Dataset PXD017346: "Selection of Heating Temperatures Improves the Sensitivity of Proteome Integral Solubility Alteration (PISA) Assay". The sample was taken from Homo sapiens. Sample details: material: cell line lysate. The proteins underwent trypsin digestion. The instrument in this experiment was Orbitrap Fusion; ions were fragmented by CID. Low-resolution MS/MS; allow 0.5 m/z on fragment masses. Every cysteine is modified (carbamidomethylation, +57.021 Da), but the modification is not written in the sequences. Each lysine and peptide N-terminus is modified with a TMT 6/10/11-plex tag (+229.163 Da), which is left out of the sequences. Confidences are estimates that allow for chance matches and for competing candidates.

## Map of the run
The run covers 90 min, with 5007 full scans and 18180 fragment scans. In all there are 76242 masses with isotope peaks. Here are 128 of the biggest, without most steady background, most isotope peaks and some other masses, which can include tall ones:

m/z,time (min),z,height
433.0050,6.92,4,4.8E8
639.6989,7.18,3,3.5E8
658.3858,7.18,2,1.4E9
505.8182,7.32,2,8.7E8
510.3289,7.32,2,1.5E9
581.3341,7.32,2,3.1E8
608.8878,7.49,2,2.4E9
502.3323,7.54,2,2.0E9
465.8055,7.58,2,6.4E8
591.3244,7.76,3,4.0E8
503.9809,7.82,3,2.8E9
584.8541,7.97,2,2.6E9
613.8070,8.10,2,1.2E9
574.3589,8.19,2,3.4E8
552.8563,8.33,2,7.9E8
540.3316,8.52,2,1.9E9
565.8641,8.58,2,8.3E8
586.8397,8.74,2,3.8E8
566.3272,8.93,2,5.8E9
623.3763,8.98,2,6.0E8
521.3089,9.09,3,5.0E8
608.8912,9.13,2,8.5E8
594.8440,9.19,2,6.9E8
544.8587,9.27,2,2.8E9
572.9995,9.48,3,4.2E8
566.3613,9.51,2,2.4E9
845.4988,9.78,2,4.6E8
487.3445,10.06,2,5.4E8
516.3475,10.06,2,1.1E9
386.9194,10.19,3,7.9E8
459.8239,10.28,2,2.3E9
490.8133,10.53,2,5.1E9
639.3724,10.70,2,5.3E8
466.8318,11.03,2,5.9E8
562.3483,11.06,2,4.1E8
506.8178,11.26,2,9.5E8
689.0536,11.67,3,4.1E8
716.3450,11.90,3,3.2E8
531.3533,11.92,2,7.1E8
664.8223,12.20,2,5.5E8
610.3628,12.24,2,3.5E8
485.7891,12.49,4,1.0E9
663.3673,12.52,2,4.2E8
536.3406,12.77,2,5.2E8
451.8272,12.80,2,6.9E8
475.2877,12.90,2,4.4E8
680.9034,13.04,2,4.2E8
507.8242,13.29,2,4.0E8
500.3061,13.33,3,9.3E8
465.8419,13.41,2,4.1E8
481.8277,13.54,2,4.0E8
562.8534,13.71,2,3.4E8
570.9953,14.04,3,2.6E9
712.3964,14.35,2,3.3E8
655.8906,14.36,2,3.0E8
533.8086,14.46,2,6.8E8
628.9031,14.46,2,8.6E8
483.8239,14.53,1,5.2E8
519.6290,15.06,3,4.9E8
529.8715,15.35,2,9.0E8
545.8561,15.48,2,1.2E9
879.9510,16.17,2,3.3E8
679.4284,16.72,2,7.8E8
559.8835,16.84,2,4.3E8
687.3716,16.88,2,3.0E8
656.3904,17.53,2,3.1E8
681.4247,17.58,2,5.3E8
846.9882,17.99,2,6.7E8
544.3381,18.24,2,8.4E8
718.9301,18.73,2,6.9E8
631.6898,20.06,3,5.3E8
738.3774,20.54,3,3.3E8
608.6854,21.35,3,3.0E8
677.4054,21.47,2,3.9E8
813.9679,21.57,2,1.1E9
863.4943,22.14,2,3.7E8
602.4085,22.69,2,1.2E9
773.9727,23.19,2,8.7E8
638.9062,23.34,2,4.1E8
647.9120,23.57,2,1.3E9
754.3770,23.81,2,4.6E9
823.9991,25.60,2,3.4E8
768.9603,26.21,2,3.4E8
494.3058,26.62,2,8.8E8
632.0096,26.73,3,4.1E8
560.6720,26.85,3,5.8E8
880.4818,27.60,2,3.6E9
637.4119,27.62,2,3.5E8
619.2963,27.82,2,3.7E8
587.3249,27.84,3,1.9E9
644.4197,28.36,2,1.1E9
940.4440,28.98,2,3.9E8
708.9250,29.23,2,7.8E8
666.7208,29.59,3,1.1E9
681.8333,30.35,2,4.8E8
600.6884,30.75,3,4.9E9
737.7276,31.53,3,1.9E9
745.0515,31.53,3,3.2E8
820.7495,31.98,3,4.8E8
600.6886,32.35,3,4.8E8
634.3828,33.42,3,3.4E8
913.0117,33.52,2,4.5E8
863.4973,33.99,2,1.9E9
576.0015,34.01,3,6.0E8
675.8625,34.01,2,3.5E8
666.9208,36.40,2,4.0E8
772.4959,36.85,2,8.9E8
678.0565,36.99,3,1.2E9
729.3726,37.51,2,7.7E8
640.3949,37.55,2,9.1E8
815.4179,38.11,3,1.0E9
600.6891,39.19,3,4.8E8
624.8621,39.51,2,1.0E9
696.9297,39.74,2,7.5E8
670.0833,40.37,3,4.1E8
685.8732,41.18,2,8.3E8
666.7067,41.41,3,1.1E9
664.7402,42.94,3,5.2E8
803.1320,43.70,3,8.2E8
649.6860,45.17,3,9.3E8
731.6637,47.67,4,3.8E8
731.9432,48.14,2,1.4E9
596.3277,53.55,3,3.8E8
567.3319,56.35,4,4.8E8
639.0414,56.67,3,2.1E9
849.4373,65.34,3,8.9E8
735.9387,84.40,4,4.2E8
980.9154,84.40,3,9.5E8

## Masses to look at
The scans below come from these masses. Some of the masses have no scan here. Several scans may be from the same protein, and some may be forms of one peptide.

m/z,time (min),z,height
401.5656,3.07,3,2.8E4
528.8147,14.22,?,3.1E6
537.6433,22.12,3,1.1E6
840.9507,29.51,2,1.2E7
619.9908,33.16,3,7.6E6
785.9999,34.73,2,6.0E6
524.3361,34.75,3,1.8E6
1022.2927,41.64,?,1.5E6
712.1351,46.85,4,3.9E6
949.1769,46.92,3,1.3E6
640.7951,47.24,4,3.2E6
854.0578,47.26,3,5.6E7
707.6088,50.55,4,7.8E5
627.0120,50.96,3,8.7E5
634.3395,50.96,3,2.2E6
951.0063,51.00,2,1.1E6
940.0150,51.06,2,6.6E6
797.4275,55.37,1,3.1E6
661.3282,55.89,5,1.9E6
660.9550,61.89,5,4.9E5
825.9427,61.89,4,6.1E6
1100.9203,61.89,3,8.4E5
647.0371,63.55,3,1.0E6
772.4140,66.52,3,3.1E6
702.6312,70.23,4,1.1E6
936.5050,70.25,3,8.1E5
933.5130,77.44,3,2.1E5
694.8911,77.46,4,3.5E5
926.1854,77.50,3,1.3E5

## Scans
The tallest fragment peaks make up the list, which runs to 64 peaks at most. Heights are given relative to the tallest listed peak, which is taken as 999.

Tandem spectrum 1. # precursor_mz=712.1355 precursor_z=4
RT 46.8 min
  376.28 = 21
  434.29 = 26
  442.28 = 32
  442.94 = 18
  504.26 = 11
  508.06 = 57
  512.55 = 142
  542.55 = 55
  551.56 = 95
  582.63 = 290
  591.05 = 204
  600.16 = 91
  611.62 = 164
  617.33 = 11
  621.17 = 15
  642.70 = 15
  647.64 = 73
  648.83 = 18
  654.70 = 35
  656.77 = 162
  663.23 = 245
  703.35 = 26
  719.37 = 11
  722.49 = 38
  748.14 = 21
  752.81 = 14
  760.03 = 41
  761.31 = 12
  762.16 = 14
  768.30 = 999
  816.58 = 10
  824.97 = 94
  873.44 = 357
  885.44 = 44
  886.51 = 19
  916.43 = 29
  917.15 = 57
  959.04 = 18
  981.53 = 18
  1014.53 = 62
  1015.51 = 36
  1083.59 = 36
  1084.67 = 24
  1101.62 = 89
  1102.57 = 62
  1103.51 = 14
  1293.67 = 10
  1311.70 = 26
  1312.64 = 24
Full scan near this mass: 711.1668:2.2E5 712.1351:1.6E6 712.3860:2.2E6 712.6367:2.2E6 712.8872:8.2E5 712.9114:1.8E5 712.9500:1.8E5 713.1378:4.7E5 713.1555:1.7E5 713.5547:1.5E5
Match: VYETYESPLPIPFGQDHGPLK (0.99)
Protein: tRNA-splicing endonuclease subunit Sen2 (TSEN2, Q8NCE0)
Annotation: y(1) = 376.28, y(7)^2 or y(12)^3 = 512.55, b(7)^2 = 551.56, y(14)^3 = 582.63, b(8)^2 = 600.16, y(15)^3 = 611.62, b(9)^2 = 656.77, y(10)^2 = 663.23, b(4) = 722.49, y(12)^2 = 768.30, y(13)^2 = 824.97, y(14)^2 = 873.44, b(5) = 885.44, b(5)+i = 886.51, y(15)^2 = 916.43, b(6) = 1014.53, b(6)+i = 1015.51, b(7)-H2O = 1083.59, b(7)-H2O+i = 1084.67, b(7) = 1101.62, b(7)+i = 1102.57, b(9) = 1311.70, b(9)+i = 1312.64

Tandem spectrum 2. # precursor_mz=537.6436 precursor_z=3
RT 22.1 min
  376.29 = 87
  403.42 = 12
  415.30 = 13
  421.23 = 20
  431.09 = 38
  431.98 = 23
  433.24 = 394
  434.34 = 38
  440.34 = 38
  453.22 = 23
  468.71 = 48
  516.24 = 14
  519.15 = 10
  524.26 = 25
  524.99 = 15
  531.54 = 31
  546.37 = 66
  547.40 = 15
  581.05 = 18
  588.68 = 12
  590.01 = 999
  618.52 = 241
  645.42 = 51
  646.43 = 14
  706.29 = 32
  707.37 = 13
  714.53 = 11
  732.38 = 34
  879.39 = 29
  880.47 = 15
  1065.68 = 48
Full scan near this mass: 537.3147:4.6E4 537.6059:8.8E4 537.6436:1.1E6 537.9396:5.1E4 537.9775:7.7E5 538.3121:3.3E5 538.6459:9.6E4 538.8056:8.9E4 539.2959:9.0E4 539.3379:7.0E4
Match: GSATVSFGELGK (0.99)
Protein: Arginine-hydroxylase NDUFAF5, mitochondrial (NDUFAF5, Q5TEU4)
Annotation: y(1) = 376.29, y(2) = 433.24, y(2)+i = 434.34, b(8)^2 = 468.71, b(10)^2 = 590.01, b(11)^2 = 618.52, b(5) = 645.42, b(5)+i = 646.43

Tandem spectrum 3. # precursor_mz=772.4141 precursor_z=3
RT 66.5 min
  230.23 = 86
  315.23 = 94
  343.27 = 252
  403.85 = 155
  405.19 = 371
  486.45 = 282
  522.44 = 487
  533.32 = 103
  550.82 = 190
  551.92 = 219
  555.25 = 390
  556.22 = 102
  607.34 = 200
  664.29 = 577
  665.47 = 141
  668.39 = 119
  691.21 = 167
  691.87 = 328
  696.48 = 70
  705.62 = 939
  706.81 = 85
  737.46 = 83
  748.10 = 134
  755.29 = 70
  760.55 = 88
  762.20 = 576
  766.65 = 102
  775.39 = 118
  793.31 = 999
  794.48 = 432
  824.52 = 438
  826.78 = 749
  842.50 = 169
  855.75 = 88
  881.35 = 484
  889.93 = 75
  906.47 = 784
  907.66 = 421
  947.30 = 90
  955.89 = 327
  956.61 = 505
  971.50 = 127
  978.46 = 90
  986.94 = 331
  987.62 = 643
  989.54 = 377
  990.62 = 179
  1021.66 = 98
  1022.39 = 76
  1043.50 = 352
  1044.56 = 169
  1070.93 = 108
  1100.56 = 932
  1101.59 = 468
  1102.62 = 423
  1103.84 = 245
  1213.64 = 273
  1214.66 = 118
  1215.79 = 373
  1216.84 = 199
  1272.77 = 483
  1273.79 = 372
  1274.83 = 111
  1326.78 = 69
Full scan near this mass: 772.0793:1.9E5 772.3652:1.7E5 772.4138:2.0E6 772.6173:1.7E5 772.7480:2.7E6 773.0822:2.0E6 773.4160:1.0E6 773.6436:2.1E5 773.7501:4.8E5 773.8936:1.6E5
Match: IPDISSFLLGHIEGSDMVR (0.99)
Protein: Protein O-mannose kinase (POMK, Q9H5K3)
Annotation: a(1) = 315.23, b(1) = 343.27, y(3) = 405.19, y(9)^2 = 522.44, y(10)^2 = 550.82, b(8)^2 = 551.92, b(3) = 555.25, b(3)+i = 556.22, y(5) or y(11)^2 = 607.34, y(6) = 664.29, y(6)+i = 665.47, b(4) = 668.39, b(11)-H2O^2 = 696.48, b(11)^2 = 705.62, b(5)-H2O or y(13)^2 = 737.46, b(5) = 755.29, b(12)^2 = 762.20, precursor-H2O^3 = 766.65, y(7)-H2O = 775.39, y(7) = 793.31, y(7)+i = 794.48, y(15)^2 = 824.52, b(13)^2 = 826.78, b(6) = 842.50, y(16)^2 = 881.35, y(8) = 906.47, y(8)+i = 907.66, b(16)^2 = 955.89, b(7)-H2O = 971.50, y(18)-NH3^2 or y(18)-H2O^2 = 978.46, y(18)^2 = 986.94, b(7) = 989.54, b(7)+i = 990.62, b(17)^2 = 1021.66, y(9) = 1043.50, y(9)+i = 1044.56, b(18)^2 = 1070.93, y(10) = 1100.56, y(10)+i = 1101.59, y(11) = 1213.64, y(11)+i = 1214.66, b(9) = 1215.79, b(9)+i = 1216.84, b(10) = 1272.77, b(10)+i = 1273.79, y(12) = 1326.78

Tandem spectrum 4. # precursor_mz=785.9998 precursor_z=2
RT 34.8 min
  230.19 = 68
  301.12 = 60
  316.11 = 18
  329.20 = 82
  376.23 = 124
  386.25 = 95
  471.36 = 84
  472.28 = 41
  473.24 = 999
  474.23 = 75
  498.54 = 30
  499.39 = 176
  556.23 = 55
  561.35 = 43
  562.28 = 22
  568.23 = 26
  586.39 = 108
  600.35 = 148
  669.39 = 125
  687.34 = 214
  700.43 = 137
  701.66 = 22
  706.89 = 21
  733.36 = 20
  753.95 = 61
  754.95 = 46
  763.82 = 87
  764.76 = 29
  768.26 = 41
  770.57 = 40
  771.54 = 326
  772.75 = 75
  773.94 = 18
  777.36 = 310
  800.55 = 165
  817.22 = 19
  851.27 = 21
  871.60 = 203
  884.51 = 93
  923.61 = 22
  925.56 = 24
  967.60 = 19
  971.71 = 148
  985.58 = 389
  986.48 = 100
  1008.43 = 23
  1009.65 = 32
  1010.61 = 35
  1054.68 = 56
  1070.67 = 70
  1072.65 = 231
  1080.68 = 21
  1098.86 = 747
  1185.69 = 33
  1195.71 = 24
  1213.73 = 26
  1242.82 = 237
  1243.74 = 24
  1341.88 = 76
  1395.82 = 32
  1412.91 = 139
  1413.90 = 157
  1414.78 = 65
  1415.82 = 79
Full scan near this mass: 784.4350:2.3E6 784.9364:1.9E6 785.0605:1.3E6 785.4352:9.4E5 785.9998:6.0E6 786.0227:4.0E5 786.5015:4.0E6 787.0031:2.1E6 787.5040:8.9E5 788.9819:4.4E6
Match: VGLTSIANLPK (0.99)
Protein: Acidic leucine-rich nuclear phosphoprotein 32 family member A (ANP32A, P39687)
Annotation: a(1) = 301.12, b(1) = 329.20, y(1) = 376.23, b(2) = 386.25, a(3) = 471.36, y(2) = 473.24, y(2)+i = 474.23, b(3) = 499.39, y(3) = 586.39, b(4) = 600.35, b(5)-H2O = 669.39, b(5) = 687.34, y(4) = 700.43, y(5) = 771.54, precursor-H2O^2 = 777.36, b(6) = 800.55, b(7) = 871.60, y(6) = 884.51, b(8)-H2O = 967.60, y(7) = 971.71, b(8) = 985.58, b(8)+i = 986.48, y(8)-H2O = 1054.68, a(9) = 1070.67, y(8) = 1072.65, b(9)-H2O = 1080.68, b(9) = 1098.86, y(9) = 1185.69, b(10) = 1195.71, y(10) = 1242.82, y(10)+i = 1243.74

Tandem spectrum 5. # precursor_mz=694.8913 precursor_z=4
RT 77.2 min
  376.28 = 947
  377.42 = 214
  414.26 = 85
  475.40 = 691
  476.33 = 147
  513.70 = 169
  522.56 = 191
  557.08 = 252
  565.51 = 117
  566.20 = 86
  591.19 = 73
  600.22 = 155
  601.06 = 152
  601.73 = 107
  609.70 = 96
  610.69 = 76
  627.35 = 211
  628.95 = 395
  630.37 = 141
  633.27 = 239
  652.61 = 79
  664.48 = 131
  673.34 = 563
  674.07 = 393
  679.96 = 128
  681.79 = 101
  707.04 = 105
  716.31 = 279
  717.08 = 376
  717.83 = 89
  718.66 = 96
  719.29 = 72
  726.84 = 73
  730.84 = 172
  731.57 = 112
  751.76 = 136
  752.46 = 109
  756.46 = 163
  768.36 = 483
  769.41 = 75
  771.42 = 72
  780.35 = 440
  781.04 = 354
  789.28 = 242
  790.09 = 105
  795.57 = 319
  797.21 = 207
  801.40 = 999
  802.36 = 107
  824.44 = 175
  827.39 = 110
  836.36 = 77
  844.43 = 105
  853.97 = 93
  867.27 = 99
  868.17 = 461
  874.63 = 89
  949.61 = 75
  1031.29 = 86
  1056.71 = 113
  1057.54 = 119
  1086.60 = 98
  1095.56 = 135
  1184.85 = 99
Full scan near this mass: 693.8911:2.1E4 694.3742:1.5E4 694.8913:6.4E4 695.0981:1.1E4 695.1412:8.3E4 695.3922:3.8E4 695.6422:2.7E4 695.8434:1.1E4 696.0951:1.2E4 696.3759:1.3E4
Match: QLGVAESESSGAPIDLLYELVK (0.90)
Protein: Protein Wiz (WIZ, O95785)
Annotation: y(1) = 376.28, y(1)+i = 377.42, y(2) = 475.40, y(2)+i = 476.33, b(4) = 627.35, b(11)-H2O^2 = 628.95, b(12)-H2O^2 = 664.48, b(12)^2 = 673.34, y(12)-H2O^2 = 771.42, y(12)^2 = 780.35, y(13)^2 = 824.44, b(6) = 827.39, b(15)^2 = 836.36

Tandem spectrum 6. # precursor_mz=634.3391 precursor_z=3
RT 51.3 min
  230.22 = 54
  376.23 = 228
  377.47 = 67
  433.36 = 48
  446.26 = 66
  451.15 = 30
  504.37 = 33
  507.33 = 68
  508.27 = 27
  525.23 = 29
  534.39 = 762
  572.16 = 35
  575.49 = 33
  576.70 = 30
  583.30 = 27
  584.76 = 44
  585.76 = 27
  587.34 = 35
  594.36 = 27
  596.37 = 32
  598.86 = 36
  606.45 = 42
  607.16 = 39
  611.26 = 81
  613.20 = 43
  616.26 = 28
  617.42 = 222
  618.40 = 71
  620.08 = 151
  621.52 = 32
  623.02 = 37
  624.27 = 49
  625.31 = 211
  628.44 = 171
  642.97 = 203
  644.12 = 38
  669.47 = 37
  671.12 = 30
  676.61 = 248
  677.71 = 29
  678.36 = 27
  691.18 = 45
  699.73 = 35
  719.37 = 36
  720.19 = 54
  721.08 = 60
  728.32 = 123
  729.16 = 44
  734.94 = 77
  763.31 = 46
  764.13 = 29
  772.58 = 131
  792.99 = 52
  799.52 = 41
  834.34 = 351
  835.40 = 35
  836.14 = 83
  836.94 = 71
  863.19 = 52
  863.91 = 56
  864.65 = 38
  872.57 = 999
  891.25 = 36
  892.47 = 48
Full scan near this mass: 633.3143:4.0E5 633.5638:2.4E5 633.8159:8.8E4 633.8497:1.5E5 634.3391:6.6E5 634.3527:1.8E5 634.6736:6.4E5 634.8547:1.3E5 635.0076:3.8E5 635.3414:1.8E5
Match: SEWSDLLSDLQK + a sodium ion in place of a proton (+21.982 Da) (site open) (0.90)
Protein: ATP-dependent 6-phosphofructokinase, muscle type (PFKM, P08237)
Annotation: y(1) = 376.23, b(2) = 446.26, y(2) = 504.37, y(7)^2 = 534.39, y(3) = 617.42, y(3)+i = 618.40, precursor-H2O^3 = 628.44, b(9)^2 = 642.97, b(4) = 719.37, y(10)^2 = 728.32, b(5) = 834.34, b(5)+i = 835.40

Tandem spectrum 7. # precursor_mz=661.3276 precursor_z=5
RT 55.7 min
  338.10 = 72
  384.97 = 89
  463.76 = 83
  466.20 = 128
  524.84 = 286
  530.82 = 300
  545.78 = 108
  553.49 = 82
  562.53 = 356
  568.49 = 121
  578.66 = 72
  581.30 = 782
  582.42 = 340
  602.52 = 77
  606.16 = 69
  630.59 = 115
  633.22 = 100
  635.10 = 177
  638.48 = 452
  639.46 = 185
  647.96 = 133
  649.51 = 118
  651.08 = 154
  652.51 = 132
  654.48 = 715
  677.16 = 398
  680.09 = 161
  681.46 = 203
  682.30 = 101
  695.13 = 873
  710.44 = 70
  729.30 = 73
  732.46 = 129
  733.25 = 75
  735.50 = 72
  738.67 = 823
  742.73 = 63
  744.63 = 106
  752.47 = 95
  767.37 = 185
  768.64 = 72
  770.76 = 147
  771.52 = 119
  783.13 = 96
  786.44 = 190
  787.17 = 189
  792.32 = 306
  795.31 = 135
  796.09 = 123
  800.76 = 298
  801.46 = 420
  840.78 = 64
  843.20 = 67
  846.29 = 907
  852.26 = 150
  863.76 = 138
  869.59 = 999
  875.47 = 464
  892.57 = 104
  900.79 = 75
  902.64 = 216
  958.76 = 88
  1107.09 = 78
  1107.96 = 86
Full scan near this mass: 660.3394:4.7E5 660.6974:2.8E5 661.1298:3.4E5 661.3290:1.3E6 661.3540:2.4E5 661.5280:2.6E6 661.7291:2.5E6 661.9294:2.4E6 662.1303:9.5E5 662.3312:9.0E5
Match: ANDHQGFYLLNSIIEHMPPESVDQYR (0.99)
Protein: Exportin-2 (CSE1L, P55060)
Annotation: y(2) = 338.10, y(3) = 466.20, y(9)^2 = 545.78, y(4) = 581.30, y(4)+i = 582.42, b(9)^2 = 638.48, y(11)^2 or y(5) = 680.09, b(10)^2 or b(16)^3 = 695.13, b(17)^3 = 738.67, y(12)^2 = 744.63, y(6) = 767.37, b(5) = 795.31, y(13)^2 = 800.76, b(20)^3 = 846.29, b(13)^2 or b(6) = 852.26, b(21)^3 = 875.47, y(15)^2 = 900.79, b(17)^2 = 1107.09

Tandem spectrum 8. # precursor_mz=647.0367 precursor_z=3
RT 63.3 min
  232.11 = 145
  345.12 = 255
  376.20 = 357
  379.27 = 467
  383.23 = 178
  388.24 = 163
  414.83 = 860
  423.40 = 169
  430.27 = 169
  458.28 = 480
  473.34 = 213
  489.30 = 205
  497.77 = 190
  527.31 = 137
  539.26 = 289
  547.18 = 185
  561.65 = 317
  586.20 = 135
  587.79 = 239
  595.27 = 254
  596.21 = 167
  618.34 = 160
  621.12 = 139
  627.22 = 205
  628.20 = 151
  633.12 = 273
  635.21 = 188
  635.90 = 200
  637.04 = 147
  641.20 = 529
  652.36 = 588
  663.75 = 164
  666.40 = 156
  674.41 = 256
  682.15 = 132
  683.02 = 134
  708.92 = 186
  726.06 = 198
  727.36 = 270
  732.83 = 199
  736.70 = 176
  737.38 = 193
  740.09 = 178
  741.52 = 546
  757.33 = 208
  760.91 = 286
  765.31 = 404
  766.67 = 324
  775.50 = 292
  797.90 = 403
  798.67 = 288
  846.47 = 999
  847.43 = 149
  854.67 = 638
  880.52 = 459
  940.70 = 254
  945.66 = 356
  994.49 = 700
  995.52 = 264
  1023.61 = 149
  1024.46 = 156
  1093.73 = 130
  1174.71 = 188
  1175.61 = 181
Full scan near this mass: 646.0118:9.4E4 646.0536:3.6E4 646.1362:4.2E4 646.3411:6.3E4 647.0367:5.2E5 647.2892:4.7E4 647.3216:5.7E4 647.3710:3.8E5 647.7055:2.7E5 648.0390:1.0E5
Match: ISPFTAVNDLGHLLGR (0.99)
Protein: Arginine-hydroxylase NDUFAF5, mitochondrial (NDUFAF5, Q5TEU4)
Annotation: y(2) = 232.11, y(3) = 345.12, b(2) = 430.27, y(4) = 458.28, y(9)^2 = 497.77, b(3) = 527.31, y(10)^2 = 547.18, b(9)^2 = 587.79, y(5) = 595.27, precursor-H2O^3 = 641.20, y(6) = 652.36, b(4) = 674.41, b(12)^2 = 741.52, y(7) = 765.31, b(5) = 775.50, b(13)^2 = 797.90, b(6) = 846.47, b(6)+i = 847.43, b(14)^2 = 854.67, y(8) = 880.52, b(7) = 945.66, y(9) = 994.49, y(9)+i = 995.52, y(10) = 1093.73, b(9) = 1174.71

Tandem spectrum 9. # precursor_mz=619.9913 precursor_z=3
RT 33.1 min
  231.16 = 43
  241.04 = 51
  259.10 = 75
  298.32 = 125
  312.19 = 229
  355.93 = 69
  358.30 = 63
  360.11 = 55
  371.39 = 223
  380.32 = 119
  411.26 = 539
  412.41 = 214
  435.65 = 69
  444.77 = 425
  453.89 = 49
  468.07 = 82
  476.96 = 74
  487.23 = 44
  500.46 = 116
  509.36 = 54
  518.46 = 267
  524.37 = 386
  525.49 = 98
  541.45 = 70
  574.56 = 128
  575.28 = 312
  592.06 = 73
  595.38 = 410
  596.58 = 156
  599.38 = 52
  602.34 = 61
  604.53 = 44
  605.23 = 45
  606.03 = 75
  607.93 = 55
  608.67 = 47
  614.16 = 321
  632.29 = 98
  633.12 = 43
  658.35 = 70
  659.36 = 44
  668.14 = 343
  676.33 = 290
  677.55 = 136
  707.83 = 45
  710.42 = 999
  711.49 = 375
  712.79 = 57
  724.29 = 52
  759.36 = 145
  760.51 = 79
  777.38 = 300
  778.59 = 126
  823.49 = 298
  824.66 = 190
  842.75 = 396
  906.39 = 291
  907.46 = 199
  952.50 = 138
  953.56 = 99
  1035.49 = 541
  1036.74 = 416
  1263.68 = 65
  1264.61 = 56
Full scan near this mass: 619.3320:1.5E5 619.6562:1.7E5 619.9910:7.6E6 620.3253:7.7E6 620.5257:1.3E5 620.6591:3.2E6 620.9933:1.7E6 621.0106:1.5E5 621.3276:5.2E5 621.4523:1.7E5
Match: VDMTTEEIDALVHR (0.99)
Protein: Methionine aminopeptidase 1D, mitochondrial (METAP1D, Q6UB28)
Annotation: y(5)^2 = 298.32, y(2) = 312.19, y(3) = 411.26, y(8)^2 = 476.96, b(7)-H2O^2 = 509.36, b(7)^2 = 518.46, y(4) = 524.37, y(4)+i = 525.49, y(9)^2 = 541.45, b(3) = 575.28, y(10)^2 = 592.06, y(5) = 595.38, precursor-H2O^3 = 614.16, b(9)^2 = 632.29, b(4)-H2O = 658.35, b(10)^2 = 668.14, b(4) = 676.33, y(12)^2 = 707.83, y(6) = 710.42, y(6)+i = 711.49, b(11)^2 = 724.29, b(5)-H2O = 759.36, b(5)-H2O+i = 760.51, b(5) = 777.38, y(7) = 823.49, y(7)+i = 824.66, b(13)^2 = 842.75, b(6) = 906.39, b(6)+i = 907.46, y(8) = 952.50, y(8)+i = 953.56, b(7) = 1035.49, b(9) = 1263.68, b(9)+i = 1264.61

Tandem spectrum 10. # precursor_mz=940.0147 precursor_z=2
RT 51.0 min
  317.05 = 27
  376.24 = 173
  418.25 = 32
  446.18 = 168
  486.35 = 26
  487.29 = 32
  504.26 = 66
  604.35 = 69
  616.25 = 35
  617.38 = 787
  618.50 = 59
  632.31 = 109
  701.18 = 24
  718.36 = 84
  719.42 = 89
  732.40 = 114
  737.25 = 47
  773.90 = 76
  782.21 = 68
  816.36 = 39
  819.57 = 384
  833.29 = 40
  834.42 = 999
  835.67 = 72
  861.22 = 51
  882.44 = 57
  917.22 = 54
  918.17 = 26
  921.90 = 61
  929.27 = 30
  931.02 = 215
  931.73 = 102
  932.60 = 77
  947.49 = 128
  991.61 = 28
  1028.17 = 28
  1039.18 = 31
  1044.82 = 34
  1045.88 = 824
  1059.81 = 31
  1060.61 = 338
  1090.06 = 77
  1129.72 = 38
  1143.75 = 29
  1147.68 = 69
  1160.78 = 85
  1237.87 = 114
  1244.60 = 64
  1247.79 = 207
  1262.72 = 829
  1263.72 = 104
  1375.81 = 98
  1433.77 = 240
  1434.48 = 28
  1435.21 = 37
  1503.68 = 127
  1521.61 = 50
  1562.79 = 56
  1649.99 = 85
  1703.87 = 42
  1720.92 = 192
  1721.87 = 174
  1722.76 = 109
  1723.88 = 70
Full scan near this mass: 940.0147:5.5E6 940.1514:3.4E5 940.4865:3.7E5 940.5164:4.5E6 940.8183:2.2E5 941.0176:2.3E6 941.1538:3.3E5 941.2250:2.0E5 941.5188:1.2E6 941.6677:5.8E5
Compared with scan 6, this peptide measures about 21.98 Da lighter. Recurring here: that scan's b(2), b(4), b(5), y(1), y(2) and y(3).
Match: SEWSDLLSDLQK (0.99)
Protein: ATP-dependent 6-phosphofructokinase, muscle type (PFKM, P08237)
Annotation: b(1) = 317.05, y(1) = 376.24, a(2) = 418.25, b(2) = 446.18, y(2)-H2O = 486.35, y(2)-NH3 = 487.29, y(2) = 504.26, a(3) = 604.35, y(3) = 617.38, y(3)+i = 618.50, b(3) = 632.31, b(4) = 719.42, y(4) = 732.40, y(11)^2 = 782.21, b(5)-H2O = 816.36, y(5) = 819.57, b(5) = 834.42, precursor-H2O^2 = 931.02, b(6) = 947.49, y(7) = 1045.88, b(7) = 1060.61, b(8)-H2O = 1129.72, y(8)-NH3 = 1143.75, b(8) = 1147.68, y(8) = 1160.78, b(9)-H2O = 1244.60, y(9) = 1247.79, b(9) = 1262.72, b(9)+i = 1263.72, b(10) = 1375.81, y(10) = 1433.77, b(11) = 1503.68, y(11) = 1562.79

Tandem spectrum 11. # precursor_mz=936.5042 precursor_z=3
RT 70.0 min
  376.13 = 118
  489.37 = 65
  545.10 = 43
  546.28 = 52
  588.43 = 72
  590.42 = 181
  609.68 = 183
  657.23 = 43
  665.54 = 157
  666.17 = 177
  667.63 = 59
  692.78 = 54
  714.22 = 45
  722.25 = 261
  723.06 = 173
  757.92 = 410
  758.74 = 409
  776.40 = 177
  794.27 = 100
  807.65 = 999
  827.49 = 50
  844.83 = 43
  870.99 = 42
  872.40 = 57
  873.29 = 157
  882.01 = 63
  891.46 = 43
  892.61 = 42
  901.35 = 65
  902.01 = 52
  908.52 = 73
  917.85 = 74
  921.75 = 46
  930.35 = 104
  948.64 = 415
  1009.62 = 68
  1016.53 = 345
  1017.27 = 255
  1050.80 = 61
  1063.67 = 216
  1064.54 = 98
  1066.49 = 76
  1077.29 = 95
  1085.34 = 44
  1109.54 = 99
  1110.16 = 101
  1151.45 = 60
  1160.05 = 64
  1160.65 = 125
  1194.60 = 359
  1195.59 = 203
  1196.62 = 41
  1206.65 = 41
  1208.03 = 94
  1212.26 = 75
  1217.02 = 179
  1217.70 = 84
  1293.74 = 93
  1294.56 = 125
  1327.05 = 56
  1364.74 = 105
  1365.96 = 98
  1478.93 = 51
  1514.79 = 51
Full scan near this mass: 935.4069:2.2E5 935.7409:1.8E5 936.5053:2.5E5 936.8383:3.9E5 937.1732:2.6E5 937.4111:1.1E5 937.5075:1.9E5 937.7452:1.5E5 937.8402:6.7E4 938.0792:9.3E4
Match: RSDNVVTSELLAVMDGDWTLK (0.99)
Protein: Prostaglandin F2 receptor negative regulator (PTGFRN, Q9P2B2)
Annotation: y(1) = 376.13, y(2) = 489.37, b(8)^2 = 545.10, b(3) = 588.43, y(3) = 590.42, b(9)^2 = 609.68, b(10)^2 = 666.17, b(11)^2 = 722.25, b(12)^2 = 757.92, y(4) = 776.40, b(13)^2 = 807.65, b(14)^2 = 873.29, y(5) = 891.46, y(6) = 948.64, b(17)^2 = 1016.53, y(7) = 1063.67, y(7)+i = 1064.54, b(18)^2 = 1109.54, b(19)^2 = 1160.05, y(8) = 1194.60, y(8)+i = 1195.59, b(20)-H2O^2 or b(20)-NH3^2 = 1208.03, b(20)^2 = 1217.02, b(9) = 1217.70, y(9) = 1293.74, y(10) = 1364.74, b(12) = 1514.79

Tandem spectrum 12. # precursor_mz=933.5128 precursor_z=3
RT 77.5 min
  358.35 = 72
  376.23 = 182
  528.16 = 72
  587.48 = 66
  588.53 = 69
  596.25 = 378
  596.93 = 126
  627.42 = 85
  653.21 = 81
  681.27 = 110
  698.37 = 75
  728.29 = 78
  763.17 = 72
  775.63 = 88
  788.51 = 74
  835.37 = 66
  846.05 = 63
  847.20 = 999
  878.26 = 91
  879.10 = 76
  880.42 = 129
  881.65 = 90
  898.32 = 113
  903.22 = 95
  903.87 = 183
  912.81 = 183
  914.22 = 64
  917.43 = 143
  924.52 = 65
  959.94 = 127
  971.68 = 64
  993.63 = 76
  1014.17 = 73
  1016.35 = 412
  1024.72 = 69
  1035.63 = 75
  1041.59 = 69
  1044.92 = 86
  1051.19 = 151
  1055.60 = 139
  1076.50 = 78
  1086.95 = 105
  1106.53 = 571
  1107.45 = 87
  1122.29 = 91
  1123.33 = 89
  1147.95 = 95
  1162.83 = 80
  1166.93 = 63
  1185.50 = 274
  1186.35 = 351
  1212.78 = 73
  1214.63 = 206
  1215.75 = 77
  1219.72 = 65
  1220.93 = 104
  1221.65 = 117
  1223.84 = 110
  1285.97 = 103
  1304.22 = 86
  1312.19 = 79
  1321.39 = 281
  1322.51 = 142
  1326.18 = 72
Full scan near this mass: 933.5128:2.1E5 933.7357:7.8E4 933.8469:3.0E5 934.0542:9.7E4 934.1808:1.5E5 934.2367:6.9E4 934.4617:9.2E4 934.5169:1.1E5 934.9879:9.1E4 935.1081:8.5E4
Relative to scan 5, this peptide measures about 21.98 Da heavier. Shared peaks include that scan's b(4) and y(1). Shifted by that mass, divided by the ion's charge: scan 5's b(15)^2 to 847.20.
Match: QLGVAESESSGAPIDLLYELVK with a sodium ion in place of a proton (+21.982 Da); the site is not settled (0.90)
Protein: Protein Wiz (WIZ, O95785)
Annotation: y(1) = 376.23, b(3) = 528.16, y(3) = 588.53, b(4) = 627.42, b(5)-NH3 = 681.27, b(5) = 698.37, y(11)^2 = 763.17, b(15)^2 = 847.20, y(14)^2 = 878.26, y(5) = 880.42, b(16)^2 = 903.87, b(17)^2 = 959.94, y(6) = 993.63, b(18)^2 = 1041.59, y(17)^2 = 1051.19, y(18)^2 = 1086.95, y(7) = 1106.53, y(7)+i = 1107.45, b(20)^2 = 1162.83, y(21)^2 = 1221.65

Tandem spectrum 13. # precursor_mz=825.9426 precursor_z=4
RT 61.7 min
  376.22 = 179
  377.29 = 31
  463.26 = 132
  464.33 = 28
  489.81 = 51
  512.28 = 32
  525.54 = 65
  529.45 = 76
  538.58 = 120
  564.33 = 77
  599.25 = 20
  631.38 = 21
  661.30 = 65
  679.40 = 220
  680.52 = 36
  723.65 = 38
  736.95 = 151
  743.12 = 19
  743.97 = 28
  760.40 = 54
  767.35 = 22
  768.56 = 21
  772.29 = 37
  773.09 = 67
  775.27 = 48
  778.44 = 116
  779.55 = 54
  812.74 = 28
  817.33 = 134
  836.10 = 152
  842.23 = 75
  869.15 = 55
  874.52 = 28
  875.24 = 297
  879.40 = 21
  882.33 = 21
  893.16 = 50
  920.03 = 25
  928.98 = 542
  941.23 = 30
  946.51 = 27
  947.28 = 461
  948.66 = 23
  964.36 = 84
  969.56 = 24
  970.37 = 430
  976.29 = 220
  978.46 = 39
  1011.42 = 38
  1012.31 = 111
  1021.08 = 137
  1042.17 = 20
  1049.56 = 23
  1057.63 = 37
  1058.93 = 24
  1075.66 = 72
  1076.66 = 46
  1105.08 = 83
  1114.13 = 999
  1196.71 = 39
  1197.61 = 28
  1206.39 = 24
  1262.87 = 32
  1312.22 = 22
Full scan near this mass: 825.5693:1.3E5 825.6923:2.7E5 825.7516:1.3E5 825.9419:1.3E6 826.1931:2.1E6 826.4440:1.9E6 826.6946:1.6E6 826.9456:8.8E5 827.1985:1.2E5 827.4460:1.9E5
Match: AFPYGNVAFPHLPGSAPSWPSLVDTSK (0.99)
Protein: Pre-mRNA 3'-end-processing factor FIP1 (FIP1L1, Q6UN15)
Annotation: y(1) = 376.22, y(1)+i = 377.29, y(2) = 463.26, y(2)+i = 464.33, y(8)^2 = 538.58, y(3) = 564.33, y(9)^2 = 631.38, y(4) = 679.40, y(4)+i = 680.52, y(5)-H2O = 760.40, y(5) = 778.44, y(5)+i = 779.55, y(6)-NH3 = 874.52, b(6) = 879.40, b(15)^2 = 893.16, b(16)^2 = 928.98, b(8) = 1049.56, y(8)-H2O = 1057.63, y(8) = 1075.66, y(8)+i = 1076.66

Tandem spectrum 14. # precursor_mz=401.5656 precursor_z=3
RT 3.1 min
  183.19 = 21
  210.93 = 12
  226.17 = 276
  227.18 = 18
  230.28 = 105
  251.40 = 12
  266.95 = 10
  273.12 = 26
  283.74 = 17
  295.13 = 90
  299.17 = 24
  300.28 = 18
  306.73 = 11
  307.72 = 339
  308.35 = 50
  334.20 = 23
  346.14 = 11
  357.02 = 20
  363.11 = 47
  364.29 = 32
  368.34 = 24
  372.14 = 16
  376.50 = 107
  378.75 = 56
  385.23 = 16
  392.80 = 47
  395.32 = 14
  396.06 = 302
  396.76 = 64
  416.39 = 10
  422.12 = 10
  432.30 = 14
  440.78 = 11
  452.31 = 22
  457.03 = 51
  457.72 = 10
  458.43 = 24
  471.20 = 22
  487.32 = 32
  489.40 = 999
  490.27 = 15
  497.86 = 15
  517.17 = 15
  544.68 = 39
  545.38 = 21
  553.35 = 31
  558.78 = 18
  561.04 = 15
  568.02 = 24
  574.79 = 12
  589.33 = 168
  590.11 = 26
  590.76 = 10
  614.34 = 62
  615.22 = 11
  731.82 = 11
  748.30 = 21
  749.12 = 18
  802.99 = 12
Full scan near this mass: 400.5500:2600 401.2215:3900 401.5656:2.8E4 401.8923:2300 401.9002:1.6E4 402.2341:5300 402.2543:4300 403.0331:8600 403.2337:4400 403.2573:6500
Match: none found

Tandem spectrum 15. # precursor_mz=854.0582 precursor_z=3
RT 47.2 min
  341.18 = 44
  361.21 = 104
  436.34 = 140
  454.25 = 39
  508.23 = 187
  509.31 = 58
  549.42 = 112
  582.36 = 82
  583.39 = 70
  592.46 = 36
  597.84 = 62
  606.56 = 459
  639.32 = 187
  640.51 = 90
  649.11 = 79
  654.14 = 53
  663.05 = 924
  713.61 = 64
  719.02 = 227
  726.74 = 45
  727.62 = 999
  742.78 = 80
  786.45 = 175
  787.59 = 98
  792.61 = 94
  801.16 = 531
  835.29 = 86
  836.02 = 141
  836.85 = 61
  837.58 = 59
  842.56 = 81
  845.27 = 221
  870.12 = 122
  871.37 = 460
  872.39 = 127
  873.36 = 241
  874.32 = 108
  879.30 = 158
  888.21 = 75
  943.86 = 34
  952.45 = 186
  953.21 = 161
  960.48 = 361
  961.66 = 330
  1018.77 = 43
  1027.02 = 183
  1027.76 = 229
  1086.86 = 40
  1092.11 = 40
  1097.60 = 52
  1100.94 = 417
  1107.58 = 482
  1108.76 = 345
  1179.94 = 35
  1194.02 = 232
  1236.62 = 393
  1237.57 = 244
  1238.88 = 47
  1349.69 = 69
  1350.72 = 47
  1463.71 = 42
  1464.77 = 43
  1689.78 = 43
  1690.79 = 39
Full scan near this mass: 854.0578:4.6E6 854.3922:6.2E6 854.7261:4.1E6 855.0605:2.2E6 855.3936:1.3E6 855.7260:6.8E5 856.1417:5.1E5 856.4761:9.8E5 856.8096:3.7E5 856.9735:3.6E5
Match: GHSACEPENLEFSSFMFWR (0.99)
Protein: RNA-binding protein NOB1 (NOB1, Q9ULX3)
Annotation: y(2) = 361.21, b(6)^2 = 436.34, y(3) = 508.23, y(3)+i = 509.31, b(8)^2 = 549.42, b(4) = 582.36, b(9)^2 = 606.56, y(4) = 639.32, y(4)+i = 640.51, b(10)^2 = 663.05, b(11)^2 = 727.62, y(5) = 786.45, y(5)+i = 787.59, b(12)^2 = 801.16, y(13)^2 = 845.27, b(6) = 871.37, b(6)+i = 872.39, y(6) = 873.36, y(6)+i = 874.32, b(14)^2 = 888.21, b(15)-H2O^2 = 952.45, y(7) = 960.48, b(16)^2 = 1027.02, b(8) = 1097.60, b(17)^2 = 1100.94, y(8) = 1107.58, y(8)+i = 1108.76, b(18)^2 = 1194.02, y(9) = 1236.62, y(9)+i = 1237.57, y(10) = 1349.69, y(10)+i = 1350.72, y(11) = 1463.71, y(11)+i = 1464.77, y(13) = 1689.78, y(13)+i = 1690.79

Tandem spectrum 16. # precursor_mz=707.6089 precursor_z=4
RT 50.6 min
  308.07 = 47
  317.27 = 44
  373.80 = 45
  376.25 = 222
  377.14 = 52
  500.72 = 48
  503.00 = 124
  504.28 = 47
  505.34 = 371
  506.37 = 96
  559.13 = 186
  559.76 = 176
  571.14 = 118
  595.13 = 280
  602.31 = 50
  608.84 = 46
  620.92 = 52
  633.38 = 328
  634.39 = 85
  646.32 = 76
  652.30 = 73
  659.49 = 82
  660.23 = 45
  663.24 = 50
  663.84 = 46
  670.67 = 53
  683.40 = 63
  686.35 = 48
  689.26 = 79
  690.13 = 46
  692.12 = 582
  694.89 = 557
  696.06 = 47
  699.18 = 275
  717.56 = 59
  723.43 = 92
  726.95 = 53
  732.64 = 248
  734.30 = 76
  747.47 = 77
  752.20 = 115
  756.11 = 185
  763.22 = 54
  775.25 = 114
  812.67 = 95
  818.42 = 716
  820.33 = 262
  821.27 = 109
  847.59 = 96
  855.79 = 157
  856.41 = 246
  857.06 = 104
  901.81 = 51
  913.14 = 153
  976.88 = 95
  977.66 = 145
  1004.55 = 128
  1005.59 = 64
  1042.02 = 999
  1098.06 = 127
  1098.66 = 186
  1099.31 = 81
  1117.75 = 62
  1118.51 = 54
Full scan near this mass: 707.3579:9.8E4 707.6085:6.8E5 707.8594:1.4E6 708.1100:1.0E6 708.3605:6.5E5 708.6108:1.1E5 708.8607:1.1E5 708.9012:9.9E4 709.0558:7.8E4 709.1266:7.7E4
Match: CIVSEWIAEQGNWQEIQEK, carrying a sodium ion in place of a proton (+21.982 Da) at an undetermined site (0.90)
Protein: Prostaglandin F2 receptor negative regulator (PTGFRN, Q9P2B2)
Annotation: y(3)^2 = 317.27, y(4)^2 = 373.80, y(1) = 376.25, y(1)+i = 377.14, y(2) = 505.34, y(2)+i = 506.37, b(3) = 602.31, y(3) = 633.38, y(3)+i = 634.39, b(9)^2 = 659.49, b(4) = 689.26, b(4)+i = 690.13, y(9)^2 = 692.12, b(10)^2 = 723.43, b(11)^2 = 752.20, y(10)^2 = 756.11, b(5) = 818.42, y(11)^2 = 820.33, y(12)^2 = 856.41, b(6) = 1004.55, b(16)^2 = 1098.06

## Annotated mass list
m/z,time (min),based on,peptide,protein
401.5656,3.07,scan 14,not assigned,-
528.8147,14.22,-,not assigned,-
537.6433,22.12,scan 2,GSATVSFGELGK,NDUFAF5
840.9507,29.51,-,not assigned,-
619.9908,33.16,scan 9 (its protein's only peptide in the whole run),VDMTTEEIDALVHR,METAP1D (rests on one peptide)
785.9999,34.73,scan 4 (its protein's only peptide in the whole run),VGLTSIANLPK,ANP32A (rests on one peptide)
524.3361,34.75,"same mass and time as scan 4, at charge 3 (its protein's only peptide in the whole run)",VGLTSIANLPK,ANP32A (rests on one peptide)
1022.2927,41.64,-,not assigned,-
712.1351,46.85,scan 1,VYETYESPLPIPFGQDHGPLK,TSEN2
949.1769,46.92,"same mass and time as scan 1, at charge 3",VYETYESPLPIPFGQDHGPLK,TSEN2
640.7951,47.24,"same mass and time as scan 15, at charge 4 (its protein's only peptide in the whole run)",GHSACEPENLEFSSFMFWR,NOB1 (rests on one peptide)
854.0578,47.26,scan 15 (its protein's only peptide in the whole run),GHSACEPENLEFSSFMFWR,NOB1 (rests on one peptide)
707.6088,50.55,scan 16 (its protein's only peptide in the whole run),"CIVSEWIAEQGNWQEIQEK, carrying a sodium ion in place of a proton (+21.982 Da) at an undetermined site",PTGFRN (rests on one peptide)
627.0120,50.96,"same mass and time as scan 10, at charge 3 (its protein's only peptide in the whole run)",SEWSDLLSDLQK,PFKM (rests on one peptide)
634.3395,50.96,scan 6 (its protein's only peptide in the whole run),"SEWSDLLSDLQK and a sodium ion in place of a proton (+21.982 Da), position not fixed by the fragments",PFKM (rests on one peptide)
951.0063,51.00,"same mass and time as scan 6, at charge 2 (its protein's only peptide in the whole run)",SEWSDLLSDLQK with a sodium ion in place of a proton (+21.982 Da) (unlocalised),PFKM (rests on one peptide)
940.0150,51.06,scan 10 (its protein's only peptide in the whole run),SEWSDLLSDLQK,PFKM (rests on one peptide)
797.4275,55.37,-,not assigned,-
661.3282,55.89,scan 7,ANDHQGFYLLNSIIEHMPPESVDQYR,CSE1L
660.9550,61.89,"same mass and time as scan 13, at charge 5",AFPYGNVAFPHLPGSAPSWPSLVDTSK,FIP1L1
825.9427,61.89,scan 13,AFPYGNVAFPHLPGSAPSWPSLVDTSK,FIP1L1
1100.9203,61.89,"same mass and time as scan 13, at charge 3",AFPYGNVAFPHLPGSAPSWPSLVDTSK,FIP1L1
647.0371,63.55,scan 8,ISPFTAVNDLGHLLGR,NDUFAF5
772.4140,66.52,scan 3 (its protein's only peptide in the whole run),IPDISSFLLGHIEGSDMVR,POMK (rests on one peptide)
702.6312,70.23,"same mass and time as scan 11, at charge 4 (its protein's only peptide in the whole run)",RSDNVVTSELLAVMDGDWTLK,PTGFRN (rests on one peptide)
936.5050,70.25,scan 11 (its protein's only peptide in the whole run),RSDNVVTSELLAVMDGDWTLK,PTGFRN (rests on one peptide)
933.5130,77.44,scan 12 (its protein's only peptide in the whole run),QLGVAESESSGAPIDLLYELVK + a sodium ion in place of a proton (+21.982 Da) (site open),WIZ (rests on one peptide)
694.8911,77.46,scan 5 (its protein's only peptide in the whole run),QLGVAESESSGAPIDLLYELVK,WIZ (rests on one peptide)
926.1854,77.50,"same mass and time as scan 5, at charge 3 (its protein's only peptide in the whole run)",QLGVAESESSGAPIDLLYELVK,WIZ (rests on one peptide)

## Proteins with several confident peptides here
- Scans 2 and 8: 2 peptides of Arginine-hydroxylase NDUFAF5, mitochondrial (NDUFAF5, Q5TEU4). These scans cover residues 216-231 and 322-333 of its 345 residues.
- Scans 11 and 16: 2 peptides of Prostaglandin F2 receptor negative regulator (PTGFRN, Q9P2B2). These scans cover residues 247-265 and 454-474 of its 879 residues.